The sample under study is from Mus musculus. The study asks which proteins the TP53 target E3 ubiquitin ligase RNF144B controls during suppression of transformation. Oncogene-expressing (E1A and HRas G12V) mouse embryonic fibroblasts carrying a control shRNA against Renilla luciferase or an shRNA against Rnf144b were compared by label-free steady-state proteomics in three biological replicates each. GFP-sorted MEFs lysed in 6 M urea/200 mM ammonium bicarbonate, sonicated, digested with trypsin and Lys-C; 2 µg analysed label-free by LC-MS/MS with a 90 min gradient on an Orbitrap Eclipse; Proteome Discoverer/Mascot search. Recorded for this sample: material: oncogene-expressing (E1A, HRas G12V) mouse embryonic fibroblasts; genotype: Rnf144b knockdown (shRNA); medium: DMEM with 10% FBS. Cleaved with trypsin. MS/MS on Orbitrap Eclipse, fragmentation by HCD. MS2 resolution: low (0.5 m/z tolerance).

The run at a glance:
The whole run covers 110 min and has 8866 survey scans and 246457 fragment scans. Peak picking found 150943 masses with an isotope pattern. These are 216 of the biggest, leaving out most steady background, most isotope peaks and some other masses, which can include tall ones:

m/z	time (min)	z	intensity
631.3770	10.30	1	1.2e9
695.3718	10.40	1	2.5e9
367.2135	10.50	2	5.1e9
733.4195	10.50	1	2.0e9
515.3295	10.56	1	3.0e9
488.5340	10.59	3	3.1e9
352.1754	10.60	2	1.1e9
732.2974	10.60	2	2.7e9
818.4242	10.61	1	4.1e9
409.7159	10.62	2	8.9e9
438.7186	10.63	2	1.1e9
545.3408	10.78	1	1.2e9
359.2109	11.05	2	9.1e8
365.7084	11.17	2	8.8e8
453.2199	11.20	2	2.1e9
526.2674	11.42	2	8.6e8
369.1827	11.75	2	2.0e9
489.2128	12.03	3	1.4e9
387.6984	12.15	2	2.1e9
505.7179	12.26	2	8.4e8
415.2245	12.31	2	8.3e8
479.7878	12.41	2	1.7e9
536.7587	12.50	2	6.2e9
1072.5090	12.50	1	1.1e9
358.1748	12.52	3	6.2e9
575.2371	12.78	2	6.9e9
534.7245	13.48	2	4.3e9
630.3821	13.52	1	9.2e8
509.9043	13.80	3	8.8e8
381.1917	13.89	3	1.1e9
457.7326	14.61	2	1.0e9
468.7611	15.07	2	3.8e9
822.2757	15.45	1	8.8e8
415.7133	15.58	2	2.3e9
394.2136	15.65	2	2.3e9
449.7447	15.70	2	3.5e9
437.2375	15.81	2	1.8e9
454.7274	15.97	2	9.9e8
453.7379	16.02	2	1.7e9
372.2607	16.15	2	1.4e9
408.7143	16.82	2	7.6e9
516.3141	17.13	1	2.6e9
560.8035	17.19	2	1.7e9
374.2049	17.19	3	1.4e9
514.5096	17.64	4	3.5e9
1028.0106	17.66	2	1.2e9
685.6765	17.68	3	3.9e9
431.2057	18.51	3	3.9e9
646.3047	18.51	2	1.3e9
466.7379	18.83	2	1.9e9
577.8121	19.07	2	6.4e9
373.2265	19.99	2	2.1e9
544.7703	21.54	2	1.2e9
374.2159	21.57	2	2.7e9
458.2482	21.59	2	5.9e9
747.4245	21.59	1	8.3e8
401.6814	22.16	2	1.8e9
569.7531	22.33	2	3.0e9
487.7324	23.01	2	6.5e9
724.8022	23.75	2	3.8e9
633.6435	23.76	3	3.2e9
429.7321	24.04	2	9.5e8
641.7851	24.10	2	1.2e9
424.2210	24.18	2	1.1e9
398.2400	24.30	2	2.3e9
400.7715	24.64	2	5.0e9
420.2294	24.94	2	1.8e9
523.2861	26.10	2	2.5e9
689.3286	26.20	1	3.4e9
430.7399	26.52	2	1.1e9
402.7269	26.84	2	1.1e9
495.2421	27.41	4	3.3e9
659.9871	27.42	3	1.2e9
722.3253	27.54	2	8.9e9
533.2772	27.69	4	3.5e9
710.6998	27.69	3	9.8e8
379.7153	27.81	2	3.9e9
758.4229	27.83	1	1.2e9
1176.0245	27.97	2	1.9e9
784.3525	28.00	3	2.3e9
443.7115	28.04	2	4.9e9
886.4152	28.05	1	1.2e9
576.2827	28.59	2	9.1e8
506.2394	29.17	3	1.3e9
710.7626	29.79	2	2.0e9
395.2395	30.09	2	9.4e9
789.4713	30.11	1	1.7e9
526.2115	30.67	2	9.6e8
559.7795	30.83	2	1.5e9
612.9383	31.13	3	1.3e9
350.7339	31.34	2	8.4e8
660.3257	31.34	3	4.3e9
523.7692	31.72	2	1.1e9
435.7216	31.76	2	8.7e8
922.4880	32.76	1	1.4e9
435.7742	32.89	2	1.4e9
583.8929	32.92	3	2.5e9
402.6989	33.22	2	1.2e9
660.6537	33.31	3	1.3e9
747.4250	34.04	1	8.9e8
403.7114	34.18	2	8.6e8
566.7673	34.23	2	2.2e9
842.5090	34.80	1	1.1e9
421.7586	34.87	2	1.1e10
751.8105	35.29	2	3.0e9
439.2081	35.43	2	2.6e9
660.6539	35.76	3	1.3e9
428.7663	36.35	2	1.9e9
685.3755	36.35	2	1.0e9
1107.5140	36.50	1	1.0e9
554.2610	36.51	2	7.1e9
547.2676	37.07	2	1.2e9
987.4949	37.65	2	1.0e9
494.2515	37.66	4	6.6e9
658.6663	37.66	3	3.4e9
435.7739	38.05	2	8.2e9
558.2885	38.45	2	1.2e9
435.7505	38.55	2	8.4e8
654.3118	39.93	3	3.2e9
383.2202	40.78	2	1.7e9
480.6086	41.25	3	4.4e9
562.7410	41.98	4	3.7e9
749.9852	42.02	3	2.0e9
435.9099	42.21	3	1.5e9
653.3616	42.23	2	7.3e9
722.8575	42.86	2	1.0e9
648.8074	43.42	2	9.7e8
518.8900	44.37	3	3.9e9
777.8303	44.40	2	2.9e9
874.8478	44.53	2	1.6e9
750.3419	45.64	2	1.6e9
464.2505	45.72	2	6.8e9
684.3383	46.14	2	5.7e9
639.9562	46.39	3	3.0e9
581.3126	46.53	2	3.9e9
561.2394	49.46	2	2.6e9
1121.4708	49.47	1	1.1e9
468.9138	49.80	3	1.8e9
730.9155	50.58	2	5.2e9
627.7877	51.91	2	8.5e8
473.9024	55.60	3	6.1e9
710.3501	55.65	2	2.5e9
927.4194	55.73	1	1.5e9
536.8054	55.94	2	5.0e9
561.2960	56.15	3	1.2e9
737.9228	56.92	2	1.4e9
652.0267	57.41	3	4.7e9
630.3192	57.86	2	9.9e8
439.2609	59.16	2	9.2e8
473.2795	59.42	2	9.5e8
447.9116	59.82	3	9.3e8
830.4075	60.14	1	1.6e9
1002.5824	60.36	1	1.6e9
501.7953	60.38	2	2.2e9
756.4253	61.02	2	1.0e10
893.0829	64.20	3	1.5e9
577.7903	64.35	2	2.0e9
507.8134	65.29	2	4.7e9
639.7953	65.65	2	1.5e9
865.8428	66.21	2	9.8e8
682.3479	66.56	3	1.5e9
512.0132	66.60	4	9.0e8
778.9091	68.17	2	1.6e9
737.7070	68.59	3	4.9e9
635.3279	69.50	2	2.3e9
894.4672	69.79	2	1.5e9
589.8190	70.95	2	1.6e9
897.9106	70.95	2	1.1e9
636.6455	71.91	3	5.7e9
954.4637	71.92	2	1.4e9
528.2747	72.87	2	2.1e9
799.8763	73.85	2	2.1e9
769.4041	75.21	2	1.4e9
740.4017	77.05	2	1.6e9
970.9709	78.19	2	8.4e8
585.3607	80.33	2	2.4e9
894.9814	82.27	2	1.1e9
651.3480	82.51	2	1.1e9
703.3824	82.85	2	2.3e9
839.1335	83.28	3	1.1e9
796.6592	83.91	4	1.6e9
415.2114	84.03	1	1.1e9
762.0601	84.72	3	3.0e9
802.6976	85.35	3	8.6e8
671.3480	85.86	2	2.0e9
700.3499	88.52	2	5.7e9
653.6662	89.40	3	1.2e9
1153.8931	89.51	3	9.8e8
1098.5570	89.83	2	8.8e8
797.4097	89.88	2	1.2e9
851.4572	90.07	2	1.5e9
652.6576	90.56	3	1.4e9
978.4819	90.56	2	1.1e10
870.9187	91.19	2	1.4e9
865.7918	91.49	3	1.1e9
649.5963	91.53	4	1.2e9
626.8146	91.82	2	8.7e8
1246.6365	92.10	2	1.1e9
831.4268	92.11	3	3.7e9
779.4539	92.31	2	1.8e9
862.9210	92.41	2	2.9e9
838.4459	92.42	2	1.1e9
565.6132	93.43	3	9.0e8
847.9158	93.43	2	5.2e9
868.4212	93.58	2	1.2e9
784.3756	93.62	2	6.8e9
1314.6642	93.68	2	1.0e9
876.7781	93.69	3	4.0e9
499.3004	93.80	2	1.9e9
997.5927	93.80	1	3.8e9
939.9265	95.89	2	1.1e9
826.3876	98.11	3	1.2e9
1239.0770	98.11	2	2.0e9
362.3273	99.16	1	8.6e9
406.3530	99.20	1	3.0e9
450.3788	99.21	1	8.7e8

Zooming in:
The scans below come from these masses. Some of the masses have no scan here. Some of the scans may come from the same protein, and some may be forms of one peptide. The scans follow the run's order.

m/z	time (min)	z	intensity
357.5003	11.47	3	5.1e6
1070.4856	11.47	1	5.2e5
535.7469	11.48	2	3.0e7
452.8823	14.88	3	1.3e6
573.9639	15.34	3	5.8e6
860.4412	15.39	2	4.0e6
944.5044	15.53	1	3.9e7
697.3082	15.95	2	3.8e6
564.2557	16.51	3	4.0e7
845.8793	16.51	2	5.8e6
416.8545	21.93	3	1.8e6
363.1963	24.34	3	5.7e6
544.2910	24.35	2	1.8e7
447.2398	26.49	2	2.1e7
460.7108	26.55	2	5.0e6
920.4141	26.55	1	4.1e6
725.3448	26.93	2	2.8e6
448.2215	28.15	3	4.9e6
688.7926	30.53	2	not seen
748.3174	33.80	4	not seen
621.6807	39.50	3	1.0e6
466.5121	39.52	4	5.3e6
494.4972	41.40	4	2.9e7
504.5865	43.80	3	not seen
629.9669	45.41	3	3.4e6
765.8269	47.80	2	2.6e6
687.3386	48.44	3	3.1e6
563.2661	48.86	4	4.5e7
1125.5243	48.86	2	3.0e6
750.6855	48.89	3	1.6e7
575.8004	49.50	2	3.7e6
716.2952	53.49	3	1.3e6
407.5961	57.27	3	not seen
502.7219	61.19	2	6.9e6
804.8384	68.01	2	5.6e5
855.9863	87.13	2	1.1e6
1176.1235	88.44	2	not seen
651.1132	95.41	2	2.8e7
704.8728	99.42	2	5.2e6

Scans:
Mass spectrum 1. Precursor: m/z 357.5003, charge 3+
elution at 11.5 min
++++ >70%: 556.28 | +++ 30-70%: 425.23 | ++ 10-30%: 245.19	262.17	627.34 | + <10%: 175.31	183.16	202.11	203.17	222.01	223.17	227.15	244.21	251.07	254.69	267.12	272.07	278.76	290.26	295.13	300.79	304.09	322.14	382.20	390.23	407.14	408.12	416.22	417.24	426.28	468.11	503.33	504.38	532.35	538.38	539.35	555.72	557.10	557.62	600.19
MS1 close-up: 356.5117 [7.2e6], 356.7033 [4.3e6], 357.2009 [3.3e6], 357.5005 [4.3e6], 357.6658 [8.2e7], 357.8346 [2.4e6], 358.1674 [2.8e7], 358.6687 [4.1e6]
Peptide: HDSGAADLER - good
Ions assigned: 175.31 -> y1, 304.09 -> y2, 417.24 -> y3, 532.35 -> y4, 267.12 -> y4^2+, 468.11 -> b5, 539.35 -> b6

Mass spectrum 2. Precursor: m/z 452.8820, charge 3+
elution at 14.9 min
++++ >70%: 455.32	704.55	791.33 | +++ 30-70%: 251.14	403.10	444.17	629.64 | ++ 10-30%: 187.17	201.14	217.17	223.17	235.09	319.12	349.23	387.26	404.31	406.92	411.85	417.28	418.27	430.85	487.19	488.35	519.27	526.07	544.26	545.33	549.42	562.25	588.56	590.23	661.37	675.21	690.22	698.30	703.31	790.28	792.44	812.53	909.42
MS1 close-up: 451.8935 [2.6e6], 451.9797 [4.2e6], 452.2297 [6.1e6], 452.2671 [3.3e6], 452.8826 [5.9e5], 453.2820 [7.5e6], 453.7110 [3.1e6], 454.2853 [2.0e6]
Peptide: VC(cam)STPHIQDGSR - firm
Ions assigned: 319.12 -> y3, 562.25 -> y5, 675.21 -> y6, 812.53 -> y7, 406.92 -> y7^2+, 909.42 -> y8, 455.32 -> y8^2+, 549.42 -> y10^2+, 629.64 -> y11^2+, 544.26 -> y5-H2O

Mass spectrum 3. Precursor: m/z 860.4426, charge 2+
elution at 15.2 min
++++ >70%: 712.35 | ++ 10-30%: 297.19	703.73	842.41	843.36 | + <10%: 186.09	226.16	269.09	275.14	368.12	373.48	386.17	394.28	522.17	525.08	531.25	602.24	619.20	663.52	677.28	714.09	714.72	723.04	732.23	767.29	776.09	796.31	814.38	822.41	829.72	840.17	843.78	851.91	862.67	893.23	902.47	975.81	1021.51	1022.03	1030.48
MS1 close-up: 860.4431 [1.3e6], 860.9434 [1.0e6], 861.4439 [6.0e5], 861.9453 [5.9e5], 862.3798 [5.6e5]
Peptide: PAQPPQAQAQTAQQQK - firm
Ions assigned: 275.14 -> y2, 531.25 -> y4, 902.47 -> y8, 1030.48 -> y9, 712.35 -> y13^2+, 297.19 -> b3, 394.28 -> b4, 619.20 -> b6, 386.17 -> y3-NH3, 814.38 -> y7-NH3, 269.09 -> a3, 703.73 -> y13-H2O^2+ or y13-NH3^2+

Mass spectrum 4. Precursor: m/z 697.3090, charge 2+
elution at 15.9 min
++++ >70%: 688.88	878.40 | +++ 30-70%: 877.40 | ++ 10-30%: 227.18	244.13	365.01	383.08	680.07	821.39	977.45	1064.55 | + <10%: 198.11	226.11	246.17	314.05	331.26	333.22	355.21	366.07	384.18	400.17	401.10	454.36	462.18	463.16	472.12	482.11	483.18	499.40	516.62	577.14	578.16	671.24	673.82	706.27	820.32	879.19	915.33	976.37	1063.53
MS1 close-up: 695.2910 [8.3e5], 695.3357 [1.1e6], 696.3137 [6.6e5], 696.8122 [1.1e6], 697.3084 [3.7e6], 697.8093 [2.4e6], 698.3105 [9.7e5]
Peptide: QDSSVGNEDESVK - firm
Ions assigned: 246.17 -> y2, 333.22 -> y3, 462.18 -> y4, 577.14 -> y5, 706.27 -> y6, 820.32 -> y7, 877.40 -> y8, 976.37 -> y9, 1063.53 -> y10, 244.13 -> b2, 331.26 -> b3, 226.11 -> b2-H2O, 227.18 -> b2-NH3, 314.05 -> b3-NH3, 400.17 -> b4-H2O, 401.10 -> b4-NH3, 499.40 -> b5-H2O, 671.24 -> b7-NH3, 915.33 -> b9-NH3, 578.16 -> y5 iso1

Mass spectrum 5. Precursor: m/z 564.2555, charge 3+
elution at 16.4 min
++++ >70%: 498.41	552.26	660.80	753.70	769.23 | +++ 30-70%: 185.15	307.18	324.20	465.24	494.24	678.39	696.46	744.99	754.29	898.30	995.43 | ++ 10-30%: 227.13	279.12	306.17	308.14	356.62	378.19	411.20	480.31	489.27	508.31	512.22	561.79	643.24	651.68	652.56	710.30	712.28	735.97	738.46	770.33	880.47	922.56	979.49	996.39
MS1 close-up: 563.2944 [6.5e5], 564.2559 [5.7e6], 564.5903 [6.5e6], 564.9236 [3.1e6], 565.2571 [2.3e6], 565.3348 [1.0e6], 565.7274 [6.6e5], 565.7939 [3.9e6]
Peptide: AISVHSTPEGC(cam)SSAC(cam)K - firm
Ions assigned: 307.18 -> y2, 378.19 -> y3, 465.24 -> y4, 552.26 -> y5, 712.28 -> y6, 356.62 -> y6^2+, 769.23 -> y7, 898.30 -> y8, 995.43 -> y9, 498.41 -> y9^2+, 660.80 -> y12^2+, 710.30 -> y13^2+, 753.70 -> y14^2+, 185.15 -> b2, 508.31 -> b5, 696.46 -> b7, 922.56 -> b9, 979.49 -> b10, 489.27 -> y9-H2O^2+, 678.39 -> b7-H2O, 480.31 -> a5, 770.33 -> y7 iso1, 996.39 -> y9 iso1

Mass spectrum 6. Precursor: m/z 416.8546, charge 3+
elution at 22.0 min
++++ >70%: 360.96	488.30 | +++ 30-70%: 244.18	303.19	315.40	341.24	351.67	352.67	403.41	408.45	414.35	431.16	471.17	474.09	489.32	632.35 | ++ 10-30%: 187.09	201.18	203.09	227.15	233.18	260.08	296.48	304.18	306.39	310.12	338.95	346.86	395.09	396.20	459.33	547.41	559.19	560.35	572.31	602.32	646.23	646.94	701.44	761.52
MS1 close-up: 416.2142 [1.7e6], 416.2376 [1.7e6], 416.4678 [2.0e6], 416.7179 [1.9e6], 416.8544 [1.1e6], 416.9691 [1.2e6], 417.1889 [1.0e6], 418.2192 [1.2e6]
Peptide: WDADEDVDRK - good
Ions assigned: 303.19 -> y2, 632.35 -> y5, 761.52 -> y6, 488.30 -> b4, 474.09 -> b8^2+ or y8^2+, 489.32 -> b4 iso1

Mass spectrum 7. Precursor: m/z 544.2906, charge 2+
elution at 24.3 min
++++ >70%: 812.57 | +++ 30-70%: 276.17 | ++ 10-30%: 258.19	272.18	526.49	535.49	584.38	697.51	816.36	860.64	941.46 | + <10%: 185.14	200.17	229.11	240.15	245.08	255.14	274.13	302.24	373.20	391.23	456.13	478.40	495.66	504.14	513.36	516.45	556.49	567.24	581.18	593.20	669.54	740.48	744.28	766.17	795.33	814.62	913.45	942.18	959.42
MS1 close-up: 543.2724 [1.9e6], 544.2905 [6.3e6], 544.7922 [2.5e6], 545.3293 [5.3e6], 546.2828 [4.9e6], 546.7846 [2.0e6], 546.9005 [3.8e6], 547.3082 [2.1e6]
Peptide: RDLAGALDEK - firm
Ions assigned: 276.17 -> y2, 391.23 -> y3, 816.36 -> y8, 272.18 -> b2, 513.36 -> b5, 584.38 -> b6, 697.51 -> b7, 812.57 -> b8, 941.46 -> b9, 258.19 -> y2-H2O, 373.20 -> y3-H2O, 255.14 -> b2-NH3, 567.24 -> b6-NH3, 669.54 -> a7, 535.49 -> precursor-H2O^2+

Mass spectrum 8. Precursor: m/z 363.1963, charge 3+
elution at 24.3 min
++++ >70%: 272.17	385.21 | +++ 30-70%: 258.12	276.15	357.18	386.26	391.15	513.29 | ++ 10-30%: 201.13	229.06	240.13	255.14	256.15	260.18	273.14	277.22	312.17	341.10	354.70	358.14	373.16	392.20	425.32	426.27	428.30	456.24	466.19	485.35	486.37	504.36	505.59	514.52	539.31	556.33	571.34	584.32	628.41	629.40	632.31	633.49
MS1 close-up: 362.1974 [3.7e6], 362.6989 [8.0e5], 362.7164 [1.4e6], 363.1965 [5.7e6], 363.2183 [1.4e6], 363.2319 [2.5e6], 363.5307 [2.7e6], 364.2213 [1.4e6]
Same neutral mass as scan 7, in a different charge state and at about the same time. Shared peaks include scan 7's b2, b5, b6, y2 and y3.
Peptide: RDLAGALDEK - firm
Ions assigned: 276.15 -> y2, 391.15 -> y3, 504.36 -> y4, 632.31 -> y6, 466.19 -> y9^2+, 272.17 -> b2, 385.21 -> b3, 456.24 -> b4, 513.29 -> b5, 584.32 -> b6, 258.12 -> y2-H2O, 373.16 -> y3-H2O, 255.14 -> b2-NH3, 392.20 -> y3 iso1

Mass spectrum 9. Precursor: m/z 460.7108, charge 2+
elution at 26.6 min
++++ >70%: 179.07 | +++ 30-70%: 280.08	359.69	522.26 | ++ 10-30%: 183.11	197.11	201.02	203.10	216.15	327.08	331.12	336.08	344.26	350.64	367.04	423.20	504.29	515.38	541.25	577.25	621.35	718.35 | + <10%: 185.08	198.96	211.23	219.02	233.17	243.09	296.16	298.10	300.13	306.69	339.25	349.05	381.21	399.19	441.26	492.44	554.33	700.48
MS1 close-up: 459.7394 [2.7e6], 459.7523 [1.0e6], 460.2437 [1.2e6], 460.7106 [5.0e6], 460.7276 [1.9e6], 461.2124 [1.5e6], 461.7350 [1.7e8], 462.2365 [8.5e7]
Peptide: TNQPLSTC(cam) - firm
Ions assigned: 179.07 -> y1, 280.08 -> y2, 367.04 -> y3, 577.25 -> y5, 216.15 -> b2, 344.26 -> b3, 441.26 -> b4, 554.33 -> b5, 198.96 -> b2-NH3, 327.08 -> b3-NH3, 423.20 -> b4-H2O

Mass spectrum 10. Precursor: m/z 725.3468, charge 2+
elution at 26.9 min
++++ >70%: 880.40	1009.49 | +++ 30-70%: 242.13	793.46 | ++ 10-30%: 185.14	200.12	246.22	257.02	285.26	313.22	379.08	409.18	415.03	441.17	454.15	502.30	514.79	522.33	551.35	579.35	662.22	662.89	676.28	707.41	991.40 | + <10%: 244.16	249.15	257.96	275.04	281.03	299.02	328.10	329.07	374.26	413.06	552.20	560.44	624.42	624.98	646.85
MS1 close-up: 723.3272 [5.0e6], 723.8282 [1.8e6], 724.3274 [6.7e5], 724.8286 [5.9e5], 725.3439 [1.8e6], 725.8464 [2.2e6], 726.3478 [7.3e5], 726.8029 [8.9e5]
Peptide: LAGAQESMC(cam)QQVK - firm
Ions assigned: 246.22 -> y2, 374.26 -> y3, 502.30 -> y4, 662.22 -> y5, 793.46 -> y6, 880.40 -> y7, 1009.49 -> y8, 185.14 -> b2, 242.13 -> b3, 313.22 -> b4, 441.17 -> b5, 991.40 -> y8-H2O, 560.44 -> y9-H2O^2+, 624.42 -> y11-H2O^2+, 285.26 -> a4

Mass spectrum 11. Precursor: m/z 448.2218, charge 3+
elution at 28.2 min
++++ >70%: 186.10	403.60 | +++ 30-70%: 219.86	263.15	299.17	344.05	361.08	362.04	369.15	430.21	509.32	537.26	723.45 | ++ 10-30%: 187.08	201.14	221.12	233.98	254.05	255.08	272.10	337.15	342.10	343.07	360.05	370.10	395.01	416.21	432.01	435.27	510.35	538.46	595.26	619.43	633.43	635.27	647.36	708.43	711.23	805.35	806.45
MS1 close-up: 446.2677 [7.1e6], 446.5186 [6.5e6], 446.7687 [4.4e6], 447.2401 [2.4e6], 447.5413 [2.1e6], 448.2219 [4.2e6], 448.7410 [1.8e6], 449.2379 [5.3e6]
Peptide: DRPPAPEDVSMK isolated at M+1 - tentative
Ions assigned: 708.43 -> y6, 805.35 -> y7, 403.60 -> y7^2+, 272.10 -> b2, 369.15 -> b3, 537.26 -> b5, 254.05 -> b2-H2O, 370.10 -> b3 iso1, 538.46 -> b5 iso1

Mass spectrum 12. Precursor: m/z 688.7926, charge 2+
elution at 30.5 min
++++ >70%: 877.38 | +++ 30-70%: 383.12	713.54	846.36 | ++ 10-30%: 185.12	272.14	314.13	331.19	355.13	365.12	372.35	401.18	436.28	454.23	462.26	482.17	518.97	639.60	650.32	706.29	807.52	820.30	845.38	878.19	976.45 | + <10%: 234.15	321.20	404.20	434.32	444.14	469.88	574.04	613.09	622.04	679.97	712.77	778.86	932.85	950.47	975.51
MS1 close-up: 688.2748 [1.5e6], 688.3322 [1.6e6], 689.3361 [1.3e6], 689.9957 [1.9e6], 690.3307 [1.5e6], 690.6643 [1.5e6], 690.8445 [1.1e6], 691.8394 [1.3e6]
Relative to scan 4, the neutral mass is about 17.03 Da lighter. Recurring here: that scan's y4, y6, y7, y8 and y9. Shifted by that mass: scan 4's b3 to 314.13.
Peptide: (pyro)-QDSSVGNEDESVK - firm
Ions assigned: 462.26 -> y4, 706.29 -> y6, 820.30 -> y7, 877.38 -> y8, 976.45 -> y9, 314.13 -> b3, 401.18 -> b4, 444.14 -> y4-H2O, 383.12 -> b4-H2O, 482.17 -> b5-H2O, 679.97 -> precursor-H2O^2+, 878.19 -> y8 iso1

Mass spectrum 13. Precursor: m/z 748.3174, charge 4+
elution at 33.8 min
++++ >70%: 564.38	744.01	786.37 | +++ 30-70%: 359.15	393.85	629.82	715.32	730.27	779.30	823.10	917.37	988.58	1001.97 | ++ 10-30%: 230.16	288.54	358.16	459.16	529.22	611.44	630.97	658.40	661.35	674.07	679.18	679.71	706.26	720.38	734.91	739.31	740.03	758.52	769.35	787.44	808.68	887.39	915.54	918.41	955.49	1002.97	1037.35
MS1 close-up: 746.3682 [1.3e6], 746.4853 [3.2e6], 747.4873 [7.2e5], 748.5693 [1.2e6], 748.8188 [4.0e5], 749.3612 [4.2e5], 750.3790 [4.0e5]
Peptide: RTSPSEGAMANDESAEVMGDGESAHDSPR - firm
Ions assigned: 359.15 -> y3, 611.44 -> y5, 769.35 -> y7, 955.49 -> y9, 564.38 -> y11^2+, 629.82 -> y12^2+, 779.30 -> y15^2+, 823.10 -> y16^2+, 887.39 -> y17^2+, 1001.97 -> y19^2+, 1037.35 -> y20^2+, 529.22 -> b5, 658.40 -> b6, 715.32 -> b7, 358.16 -> b7^2+, 786.37 -> b8, 393.85 -> b8^2+, 917.37 -> b9, 459.16 -> b9^2+, 988.58 -> b10, 674.07 -> b13^2+, 734.91 -> y14-H2O^2+, 230.16 -> a2, 787.44 -> b8 iso1, 918.41 -> b9 iso1

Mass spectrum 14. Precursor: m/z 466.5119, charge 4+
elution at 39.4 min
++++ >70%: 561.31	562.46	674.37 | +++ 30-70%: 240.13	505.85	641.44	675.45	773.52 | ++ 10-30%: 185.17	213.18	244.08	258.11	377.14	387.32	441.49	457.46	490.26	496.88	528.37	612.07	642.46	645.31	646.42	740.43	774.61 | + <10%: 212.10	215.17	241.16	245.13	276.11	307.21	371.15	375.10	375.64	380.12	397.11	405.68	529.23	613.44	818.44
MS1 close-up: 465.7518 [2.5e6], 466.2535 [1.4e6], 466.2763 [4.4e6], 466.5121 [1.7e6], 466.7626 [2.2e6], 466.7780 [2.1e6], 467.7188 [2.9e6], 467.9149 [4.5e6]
Peptide: ERLELVLEAHRPIC(cam)K - firm
Ions assigned: 307.21 -> y2, 441.49 -> y7^2+, 505.85 -> y8^2+, 562.46 -> y9^2+, 612.07 -> y10^2+, 528.37 -> b4, 641.44 -> b5, 740.43 -> b6, 674.37 -> b11^2+, 496.88 -> y8-H2O^2+, 258.11 -> a2, 613.44 -> a5, 371.15 -> a3 or b6^2+, 529.23 -> b4 iso1, 642.46 -> b5 iso1

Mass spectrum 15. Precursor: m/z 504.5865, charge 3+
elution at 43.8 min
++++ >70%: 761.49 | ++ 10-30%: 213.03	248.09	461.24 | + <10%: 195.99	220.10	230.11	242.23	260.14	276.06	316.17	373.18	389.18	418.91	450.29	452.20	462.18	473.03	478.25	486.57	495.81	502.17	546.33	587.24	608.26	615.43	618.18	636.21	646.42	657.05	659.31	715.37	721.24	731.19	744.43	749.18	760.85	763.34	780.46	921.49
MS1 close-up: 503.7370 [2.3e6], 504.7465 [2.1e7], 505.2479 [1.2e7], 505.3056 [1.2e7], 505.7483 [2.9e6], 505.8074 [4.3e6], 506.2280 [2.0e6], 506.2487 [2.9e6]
Peptide: EM(ox)AATSAAIEAATTR isolated at M+2 - speculative; DQHGVAASSLEELR - speculative
Ions assigned for the leading candidate: 276.06 -> y2, 761.49 -> y7, 452.20 -> y9^2+, 495.81 -> y10^2+, 546.33 -> y11^2+, 260.14 -> y5^2+ or b2-NH3

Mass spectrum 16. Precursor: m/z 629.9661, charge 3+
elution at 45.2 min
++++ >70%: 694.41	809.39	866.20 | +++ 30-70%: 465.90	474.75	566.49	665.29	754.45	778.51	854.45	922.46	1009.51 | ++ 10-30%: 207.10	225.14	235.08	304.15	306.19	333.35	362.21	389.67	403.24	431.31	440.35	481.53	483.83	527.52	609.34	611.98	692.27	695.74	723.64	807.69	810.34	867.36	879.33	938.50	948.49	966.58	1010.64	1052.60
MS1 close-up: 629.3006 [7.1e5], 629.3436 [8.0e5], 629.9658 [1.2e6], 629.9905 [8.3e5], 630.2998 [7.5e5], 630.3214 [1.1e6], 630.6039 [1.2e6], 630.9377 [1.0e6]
Peptide: SHHSTDITSLDQYVER - firm
Ions assigned: 304.15 -> y2, 403.24 -> y3, 566.49 -> y4, 694.41 -> y5, 809.39 -> y6, 922.46 -> y7, 1009.51 -> y8, 225.14 -> b2, 362.21 -> b3, 665.29 -> b6, 333.35 -> b6^2+, 778.51 -> b7, 389.67 -> b7^2+, 879.33 -> b8, 440.35 -> b8^2+, 966.58 -> b9, 483.83 -> b9^2+, 207.10 -> b2-H2O, 474.75 -> b9-H2O^2+, 431.31 -> b8-H2O^2+ or b4-H2O, 810.34 -> y6 iso1, 1010.64 -> y8 iso1

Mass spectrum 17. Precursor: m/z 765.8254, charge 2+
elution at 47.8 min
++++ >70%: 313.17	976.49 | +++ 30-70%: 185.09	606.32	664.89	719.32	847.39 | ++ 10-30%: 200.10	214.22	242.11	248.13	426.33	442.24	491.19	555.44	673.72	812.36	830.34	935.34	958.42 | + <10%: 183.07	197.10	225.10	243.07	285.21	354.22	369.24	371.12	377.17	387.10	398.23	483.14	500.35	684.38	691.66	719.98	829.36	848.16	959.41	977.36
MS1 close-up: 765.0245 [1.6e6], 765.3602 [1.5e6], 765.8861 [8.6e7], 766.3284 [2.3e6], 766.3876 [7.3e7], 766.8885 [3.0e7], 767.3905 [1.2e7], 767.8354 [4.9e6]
Peptide: EVDPNEQLDEDVE - fair
Ions assigned: 491.19 -> y4, 606.32 -> y5, 719.32 -> y6, 847.39 -> y7, 976.49 -> y8, 555.44 -> b5, 684.38 -> b6, 812.36 -> b7, 829.36 -> y7-H2O, 830.34 -> y7-NH3, 958.42 -> y8-H2O, 977.36 -> y8 iso1

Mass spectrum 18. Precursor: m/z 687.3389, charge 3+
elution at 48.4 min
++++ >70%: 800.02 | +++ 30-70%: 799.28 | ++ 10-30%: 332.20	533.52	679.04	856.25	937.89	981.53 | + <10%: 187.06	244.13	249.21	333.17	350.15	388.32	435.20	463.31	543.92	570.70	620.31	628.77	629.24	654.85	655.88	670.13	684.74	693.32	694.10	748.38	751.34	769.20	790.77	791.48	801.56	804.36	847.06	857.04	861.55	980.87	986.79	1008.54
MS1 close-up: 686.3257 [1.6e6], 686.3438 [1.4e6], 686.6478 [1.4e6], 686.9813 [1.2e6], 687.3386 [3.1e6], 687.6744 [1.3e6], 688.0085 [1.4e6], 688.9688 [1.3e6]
Peptide: VSYIPDEQITQGPEN(deam)GRR - good
Ions assigned: 388.32 -> y3, 693.32 -> y12^2+, 799.28 -> y14^2+, 533.52 -> y14^3+, 856.25 -> y15^2+, 937.89 -> y16^2+, 980.87 -> y17^2+, 187.06 -> b2, 350.15 -> b3, 463.31 -> b4, 804.36 -> b7, 332.20 -> b3-H2O, 435.20 -> a4

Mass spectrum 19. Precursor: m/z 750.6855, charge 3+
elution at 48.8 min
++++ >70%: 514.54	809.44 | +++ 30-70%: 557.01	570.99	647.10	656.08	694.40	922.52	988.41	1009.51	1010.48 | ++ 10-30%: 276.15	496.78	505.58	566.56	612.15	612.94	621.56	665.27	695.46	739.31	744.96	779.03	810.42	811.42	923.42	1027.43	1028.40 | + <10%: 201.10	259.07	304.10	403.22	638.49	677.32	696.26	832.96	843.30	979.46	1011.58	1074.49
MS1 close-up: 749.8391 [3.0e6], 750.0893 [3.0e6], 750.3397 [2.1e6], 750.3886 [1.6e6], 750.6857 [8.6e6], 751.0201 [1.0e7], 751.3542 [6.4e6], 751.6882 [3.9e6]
Against scan 16, this peptide measures about 362.16 Da heavier. The peaks in common include that scan's y2, y3, y5, y6, y7 and y8. Moved by the same mass, divided by the ion's charge: scan 16's b6 to 1027.43 (b9 here), b6^2+ to 514.54 (b9^2+ here), b7^2+ to 570.99 (b10^2+ here), b8^2+ to 621.56 (b11^2+ here), b9^2+ to 665.27 (b12^2+ here).
Peptide: FQSSHHSTDITSLDQYVER - firm
Ions assigned: 304.10 -> y2, 403.22 -> y3, 694.40 -> y5, 809.44 -> y6, 922.52 -> y7, 1009.51 -> y8, 988.41 -> y17^2+, 276.15 -> b2, 1027.43 -> b9, 514.54 -> b9^2+, 570.99 -> b10^2+, 621.56 -> b11^2+, 665.27 -> b12^2+, 779.03 -> b14^2+, 843.30 -> b15^2+, 677.32 -> y5-NH3, 259.07 -> b2-NH3, 744.96 -> precursor-H2O^3+, 695.46 -> y5 iso1, 810.42 -> y6 iso1, 923.42 -> y7 iso1, 1010.48 -> y8 iso1, 1028.40 -> b9 iso1

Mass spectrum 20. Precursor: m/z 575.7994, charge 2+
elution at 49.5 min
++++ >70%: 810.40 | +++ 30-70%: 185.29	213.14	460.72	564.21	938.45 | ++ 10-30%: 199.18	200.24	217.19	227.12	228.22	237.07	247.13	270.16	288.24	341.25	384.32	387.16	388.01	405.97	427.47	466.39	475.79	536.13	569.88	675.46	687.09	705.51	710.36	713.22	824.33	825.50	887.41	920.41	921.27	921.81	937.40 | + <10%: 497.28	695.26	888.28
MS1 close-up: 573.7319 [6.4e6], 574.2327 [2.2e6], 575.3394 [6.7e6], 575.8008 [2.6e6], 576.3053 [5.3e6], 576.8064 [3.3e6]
Peptide: LVQPSELHPM - firm
Ions assigned: 247.13 -> y2, 384.32 -> y3, 497.28 -> y4, 713.22 -> y6, 810.40 -> y7, 405.97 -> y7^2+, 938.45 -> y8, 213.14 -> b2, 341.25 -> b3, 920.41 -> y8-H2O, 460.72 -> y8-H2O^2+, 887.41 -> b8-NH3, 185.29 -> a2, 888.28 -> b8-NH3 iso1

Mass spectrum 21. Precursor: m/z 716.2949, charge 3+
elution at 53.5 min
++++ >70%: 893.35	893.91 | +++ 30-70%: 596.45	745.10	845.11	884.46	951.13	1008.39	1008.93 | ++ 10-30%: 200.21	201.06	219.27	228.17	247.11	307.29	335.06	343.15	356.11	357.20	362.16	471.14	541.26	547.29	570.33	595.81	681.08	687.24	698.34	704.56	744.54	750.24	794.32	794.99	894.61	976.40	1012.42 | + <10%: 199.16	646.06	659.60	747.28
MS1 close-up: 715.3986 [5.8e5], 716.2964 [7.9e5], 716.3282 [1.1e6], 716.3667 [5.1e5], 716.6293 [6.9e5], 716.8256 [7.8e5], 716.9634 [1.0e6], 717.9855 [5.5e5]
Peptide: MDDPTVDWSSERYEEC(cam)K - firm
Ions assigned: 307.29 -> y2, 884.46 -> y6, 687.24 -> y10^2+, 745.10 -> y11^2+, 794.32 -> y12^2+, 845.11 -> y13^2+, 893.35 -> y14^2+, 951.13 -> y15^2+, 1008.39 -> y16^2+, 247.11 -> b2, 362.16 -> b3, 547.29 -> y4-H2O

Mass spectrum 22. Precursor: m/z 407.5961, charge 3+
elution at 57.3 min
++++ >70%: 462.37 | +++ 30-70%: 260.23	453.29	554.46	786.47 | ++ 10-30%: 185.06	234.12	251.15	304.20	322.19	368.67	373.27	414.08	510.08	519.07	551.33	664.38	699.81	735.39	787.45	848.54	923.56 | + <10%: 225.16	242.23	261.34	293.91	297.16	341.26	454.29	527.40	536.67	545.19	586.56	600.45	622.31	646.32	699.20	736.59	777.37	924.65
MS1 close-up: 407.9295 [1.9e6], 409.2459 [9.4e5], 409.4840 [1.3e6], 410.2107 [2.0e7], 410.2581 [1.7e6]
Peptide: IAIHSVNLLLK - firm
Ions assigned: 260.23 -> y2, 373.27 -> y3, 600.45 -> y5, 786.47 -> y7, 923.56 -> y8, 462.37 -> y8^2+, 519.07 -> y9^2+, 554.46 -> y10^2+, 185.06 -> b2, 735.39 -> b7, 368.67 -> b7^2+, 848.54 -> b8, 242.23 -> y2-H2O, 341.26 -> y6-H2O^2+, 453.29 -> y8-H2O^2+, 787.45 -> y7 iso1, 924.65 -> y8 iso1

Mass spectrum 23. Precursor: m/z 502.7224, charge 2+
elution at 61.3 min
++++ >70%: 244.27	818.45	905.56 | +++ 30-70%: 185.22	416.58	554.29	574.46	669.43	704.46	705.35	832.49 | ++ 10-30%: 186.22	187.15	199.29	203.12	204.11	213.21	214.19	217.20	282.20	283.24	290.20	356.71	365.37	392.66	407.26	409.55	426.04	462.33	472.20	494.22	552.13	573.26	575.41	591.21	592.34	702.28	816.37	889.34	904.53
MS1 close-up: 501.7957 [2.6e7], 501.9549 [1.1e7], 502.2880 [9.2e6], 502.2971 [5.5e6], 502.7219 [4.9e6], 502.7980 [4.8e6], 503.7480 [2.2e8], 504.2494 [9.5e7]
Peptide: DSDIC(cam)LNAP - firm
Ions assigned: 187.15 -> y2, 574.46 -> y5, 203.12 -> b2, 591.21 -> b5, 704.46 -> b6, 818.45 -> b7, 185.22 -> b2-H2O, 573.26 -> b5-H2O, 290.20 -> a3, 889.34 -> b8 or y8, 575.41 -> y5 iso1

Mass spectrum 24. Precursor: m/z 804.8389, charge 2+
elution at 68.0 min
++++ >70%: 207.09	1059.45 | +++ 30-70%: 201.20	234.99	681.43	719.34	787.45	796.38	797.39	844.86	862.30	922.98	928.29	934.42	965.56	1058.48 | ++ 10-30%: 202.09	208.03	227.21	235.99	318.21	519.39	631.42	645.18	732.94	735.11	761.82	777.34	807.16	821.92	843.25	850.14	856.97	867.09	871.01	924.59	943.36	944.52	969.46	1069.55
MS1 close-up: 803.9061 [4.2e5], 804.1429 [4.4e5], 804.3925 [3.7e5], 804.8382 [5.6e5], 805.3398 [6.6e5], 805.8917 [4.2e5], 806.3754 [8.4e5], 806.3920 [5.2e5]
Peptide: SFNSDDFDYEELK - firm
Ions assigned: 681.43 -> y5, 796.38 -> y6, 943.36 -> y7, 1058.48 -> y8, 761.82 -> y12^2+, 234.99 -> b2, 928.29 -> b8, 207.09 -> a2

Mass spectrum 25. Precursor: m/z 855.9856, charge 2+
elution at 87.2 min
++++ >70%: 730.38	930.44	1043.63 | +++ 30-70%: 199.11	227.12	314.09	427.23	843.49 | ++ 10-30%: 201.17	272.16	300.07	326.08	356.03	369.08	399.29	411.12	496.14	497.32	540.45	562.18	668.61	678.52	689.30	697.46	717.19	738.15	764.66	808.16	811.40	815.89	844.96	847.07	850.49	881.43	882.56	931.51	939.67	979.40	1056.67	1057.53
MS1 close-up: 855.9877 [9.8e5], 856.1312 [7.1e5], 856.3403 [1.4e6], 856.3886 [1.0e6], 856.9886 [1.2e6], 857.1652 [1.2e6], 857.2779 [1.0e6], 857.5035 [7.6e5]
Peptide: LLEALQLSLPAEAQSK - firm
Ions assigned: 562.18 -> y5, 730.38 -> y7, 843.49 -> y8, 930.44 -> y9, 1043.63 -> y10, 678.52 -> y13^2+, 227.12 -> b2, 356.03 -> b3, 427.23 -> b4, 540.45 -> b5, 668.61 -> b6, 850.49 -> b8-H2O, 199.11 -> a2, 399.29 -> a4, 847.07 -> precursor-H2O^2+, 931.51 -> y9 iso1

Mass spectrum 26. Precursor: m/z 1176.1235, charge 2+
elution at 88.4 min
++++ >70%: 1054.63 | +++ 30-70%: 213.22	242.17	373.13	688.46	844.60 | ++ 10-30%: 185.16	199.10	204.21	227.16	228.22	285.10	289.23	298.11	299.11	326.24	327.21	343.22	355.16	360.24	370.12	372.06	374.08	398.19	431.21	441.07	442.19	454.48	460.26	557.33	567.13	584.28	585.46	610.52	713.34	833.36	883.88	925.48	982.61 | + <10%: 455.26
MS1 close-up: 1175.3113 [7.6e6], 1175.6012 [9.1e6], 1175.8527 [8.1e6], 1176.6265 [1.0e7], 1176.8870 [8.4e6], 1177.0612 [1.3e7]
Peptide: VLLQMPTQAGEEPLGVGSIAAGGR - good
Ions assigned: 289.23 -> y3, 360.24 -> y4, 431.21 -> y5, 688.46 -> y8, 844.60 -> y10, 1054.63 -> y12, 213.22 -> b2, 326.24 -> b3, 454.48 -> b4, 585.46 -> b5, 982.61 -> b9, 343.22 -> y4-NH3, 185.16 -> a2, 557.33 -> a5

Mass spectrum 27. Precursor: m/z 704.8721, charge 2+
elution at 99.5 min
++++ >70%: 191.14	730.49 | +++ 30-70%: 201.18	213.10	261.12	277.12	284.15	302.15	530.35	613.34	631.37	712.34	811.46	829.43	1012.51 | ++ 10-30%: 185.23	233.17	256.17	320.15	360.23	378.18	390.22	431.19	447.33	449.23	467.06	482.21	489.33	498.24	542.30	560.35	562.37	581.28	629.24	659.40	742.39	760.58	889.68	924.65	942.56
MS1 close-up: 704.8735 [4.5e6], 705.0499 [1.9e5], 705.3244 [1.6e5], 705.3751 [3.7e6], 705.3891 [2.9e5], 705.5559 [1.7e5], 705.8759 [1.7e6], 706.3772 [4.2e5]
Peptide: TVMDLAVVLFETA - firm
Ions assigned: 191.14 -> y2, 320.15 -> y3, 201.18 -> b2, 447.33 -> b4, 560.35 -> b5, 631.37 -> b6, 730.49 -> b7, 829.43 -> b8, 942.56 -> b9, 302.15 -> y3-H2O, 449.23 -> y4-H2O, 562.37 -> y5-H2O, 542.30 -> b5-H2O, 613.34 -> b6-H2O, 811.46 -> b8-H2O, 924.65 -> b9-H2O

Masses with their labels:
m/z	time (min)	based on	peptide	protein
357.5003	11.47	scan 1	HDSGAADLER	Hypk
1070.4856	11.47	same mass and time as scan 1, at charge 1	HDSGAADLER	Hypk
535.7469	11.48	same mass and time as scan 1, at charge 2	HDSGAADLER	Hypk
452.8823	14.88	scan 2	VC(cam)STPHIQDGSR	Arhgap6
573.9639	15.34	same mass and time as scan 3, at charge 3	PAQPPQAQAQTAQQQK	Fosl1
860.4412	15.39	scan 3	PAQPPQAQAQTAQQQK	Fosl1
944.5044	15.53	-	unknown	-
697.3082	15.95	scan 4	QDSSVGNEDESVK	Gemin5
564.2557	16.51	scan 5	AISVHSTPEGC(cam)SSAC(cam)K	Igf2bp1
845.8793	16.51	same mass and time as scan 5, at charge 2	AISVHSTPEGC(cam)SSAC(cam)K	Igf2bp1
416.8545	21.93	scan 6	WDADEDVDRK	Gid4
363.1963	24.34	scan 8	RDLAGALDEK	Arl8a
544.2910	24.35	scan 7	RDLAGALDEK	Arl8a
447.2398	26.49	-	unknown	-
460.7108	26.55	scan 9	TNQPLSTC(cam)	Hars1
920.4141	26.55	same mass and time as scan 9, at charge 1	TNQPLSTC(cam)	Hars1
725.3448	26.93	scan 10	LAGAQESMC(cam)QQVK	Hip1
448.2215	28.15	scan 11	DRPPAPEDVSMK isolated at M+1 (only a guess)	Ccnb2, if the peptide is right
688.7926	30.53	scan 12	(pyro)-QDSSVGNEDESVK	Gemin5
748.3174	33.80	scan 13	RTSPSEGAMANDESAEVMGDGESAHDSPR	Gapvd1
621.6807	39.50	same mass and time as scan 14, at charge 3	ERLELVLEAHRPIC(cam)K	Fosl1
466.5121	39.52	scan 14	ERLELVLEAHRPIC(cam)K	Fosl1
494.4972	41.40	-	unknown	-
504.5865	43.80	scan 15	EM(ox)AATSAAIEAATTR isolated at M+2 (only a guess)	Hip1, if the peptide is right
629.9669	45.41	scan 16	SHHSTDITSLDQYVER	Hsp90b1
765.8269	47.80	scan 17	EVDPNEQLDEDVE (uncertain)	Taf12, if the peptide is right
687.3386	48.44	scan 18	VSYIPDEQITQGPEN(deam)GRR	Igf2bp1
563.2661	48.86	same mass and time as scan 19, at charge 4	FQSSHHSTDITSLDQYVER	Hsp90b1
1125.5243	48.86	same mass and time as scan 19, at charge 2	FQSSHHSTDITSLDQYVER	Hsp90b1
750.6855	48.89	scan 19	FQSSHHSTDITSLDQYVER	Hsp90b1
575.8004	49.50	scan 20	LVQPSELHPM	Rnf214
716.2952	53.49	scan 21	MDDPTVDWSSERYEEC(cam)K	Gspt2
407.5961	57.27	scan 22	IAIHSVNLLLK	Vps13c
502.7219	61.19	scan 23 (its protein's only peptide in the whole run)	DSDIC(cam)LNAP	Sh2d1a (rests on one peptide)
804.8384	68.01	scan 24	SFNSDDFDYEELK	Gid4
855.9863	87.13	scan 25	LLEALQLSLPAEAQSK	Arhgap6
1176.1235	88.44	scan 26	VLLQMPTQAGEEPLGVGSIAAGGR	Hars1
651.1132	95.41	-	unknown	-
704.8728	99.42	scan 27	TVMDLAVVLFETA	Hsp90b1

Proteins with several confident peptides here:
- Scans 2 and 25: 2 peptides of Rho GTPase-activating protein 6 (Arhgap6, O54834). These scans cover residues 379-394 and 822-833 of its 987 residues.
- Scans 3 and 14: 2 peptides of Fos-related antigen 1 (Fosl1, P48755). These scans cover residues 21-36 and 159-173 of its 273 residues.
- Scans 5 and 18: 2 peptides of Insulin-like growth factor 2 mRNA-binding protein 1 (Igf2bp1, O88477). These scans cover residues 151-168 and 243-258 of its 577 residues.
- Scans 6 and 24: 2 peptides of Glucose-induced degradation protein 4 homolog (Gid4, Q9CPY6). These scans cover residues 108-117 and 131-143 of its 217 residues.
- Scans 9 and 26: 2 peptides of Histidine--tRNA ligase, cytoplasmic (Hars1, Q61035). These scans cover residues 339-362 and 502-509 of its 509 residues.
- Scans 16, 19 and 27: 3 peptides of Endoplasmin (Hsp90b1, P08113). These scans cover residues 512-530 and 709-721 of its 802 residues.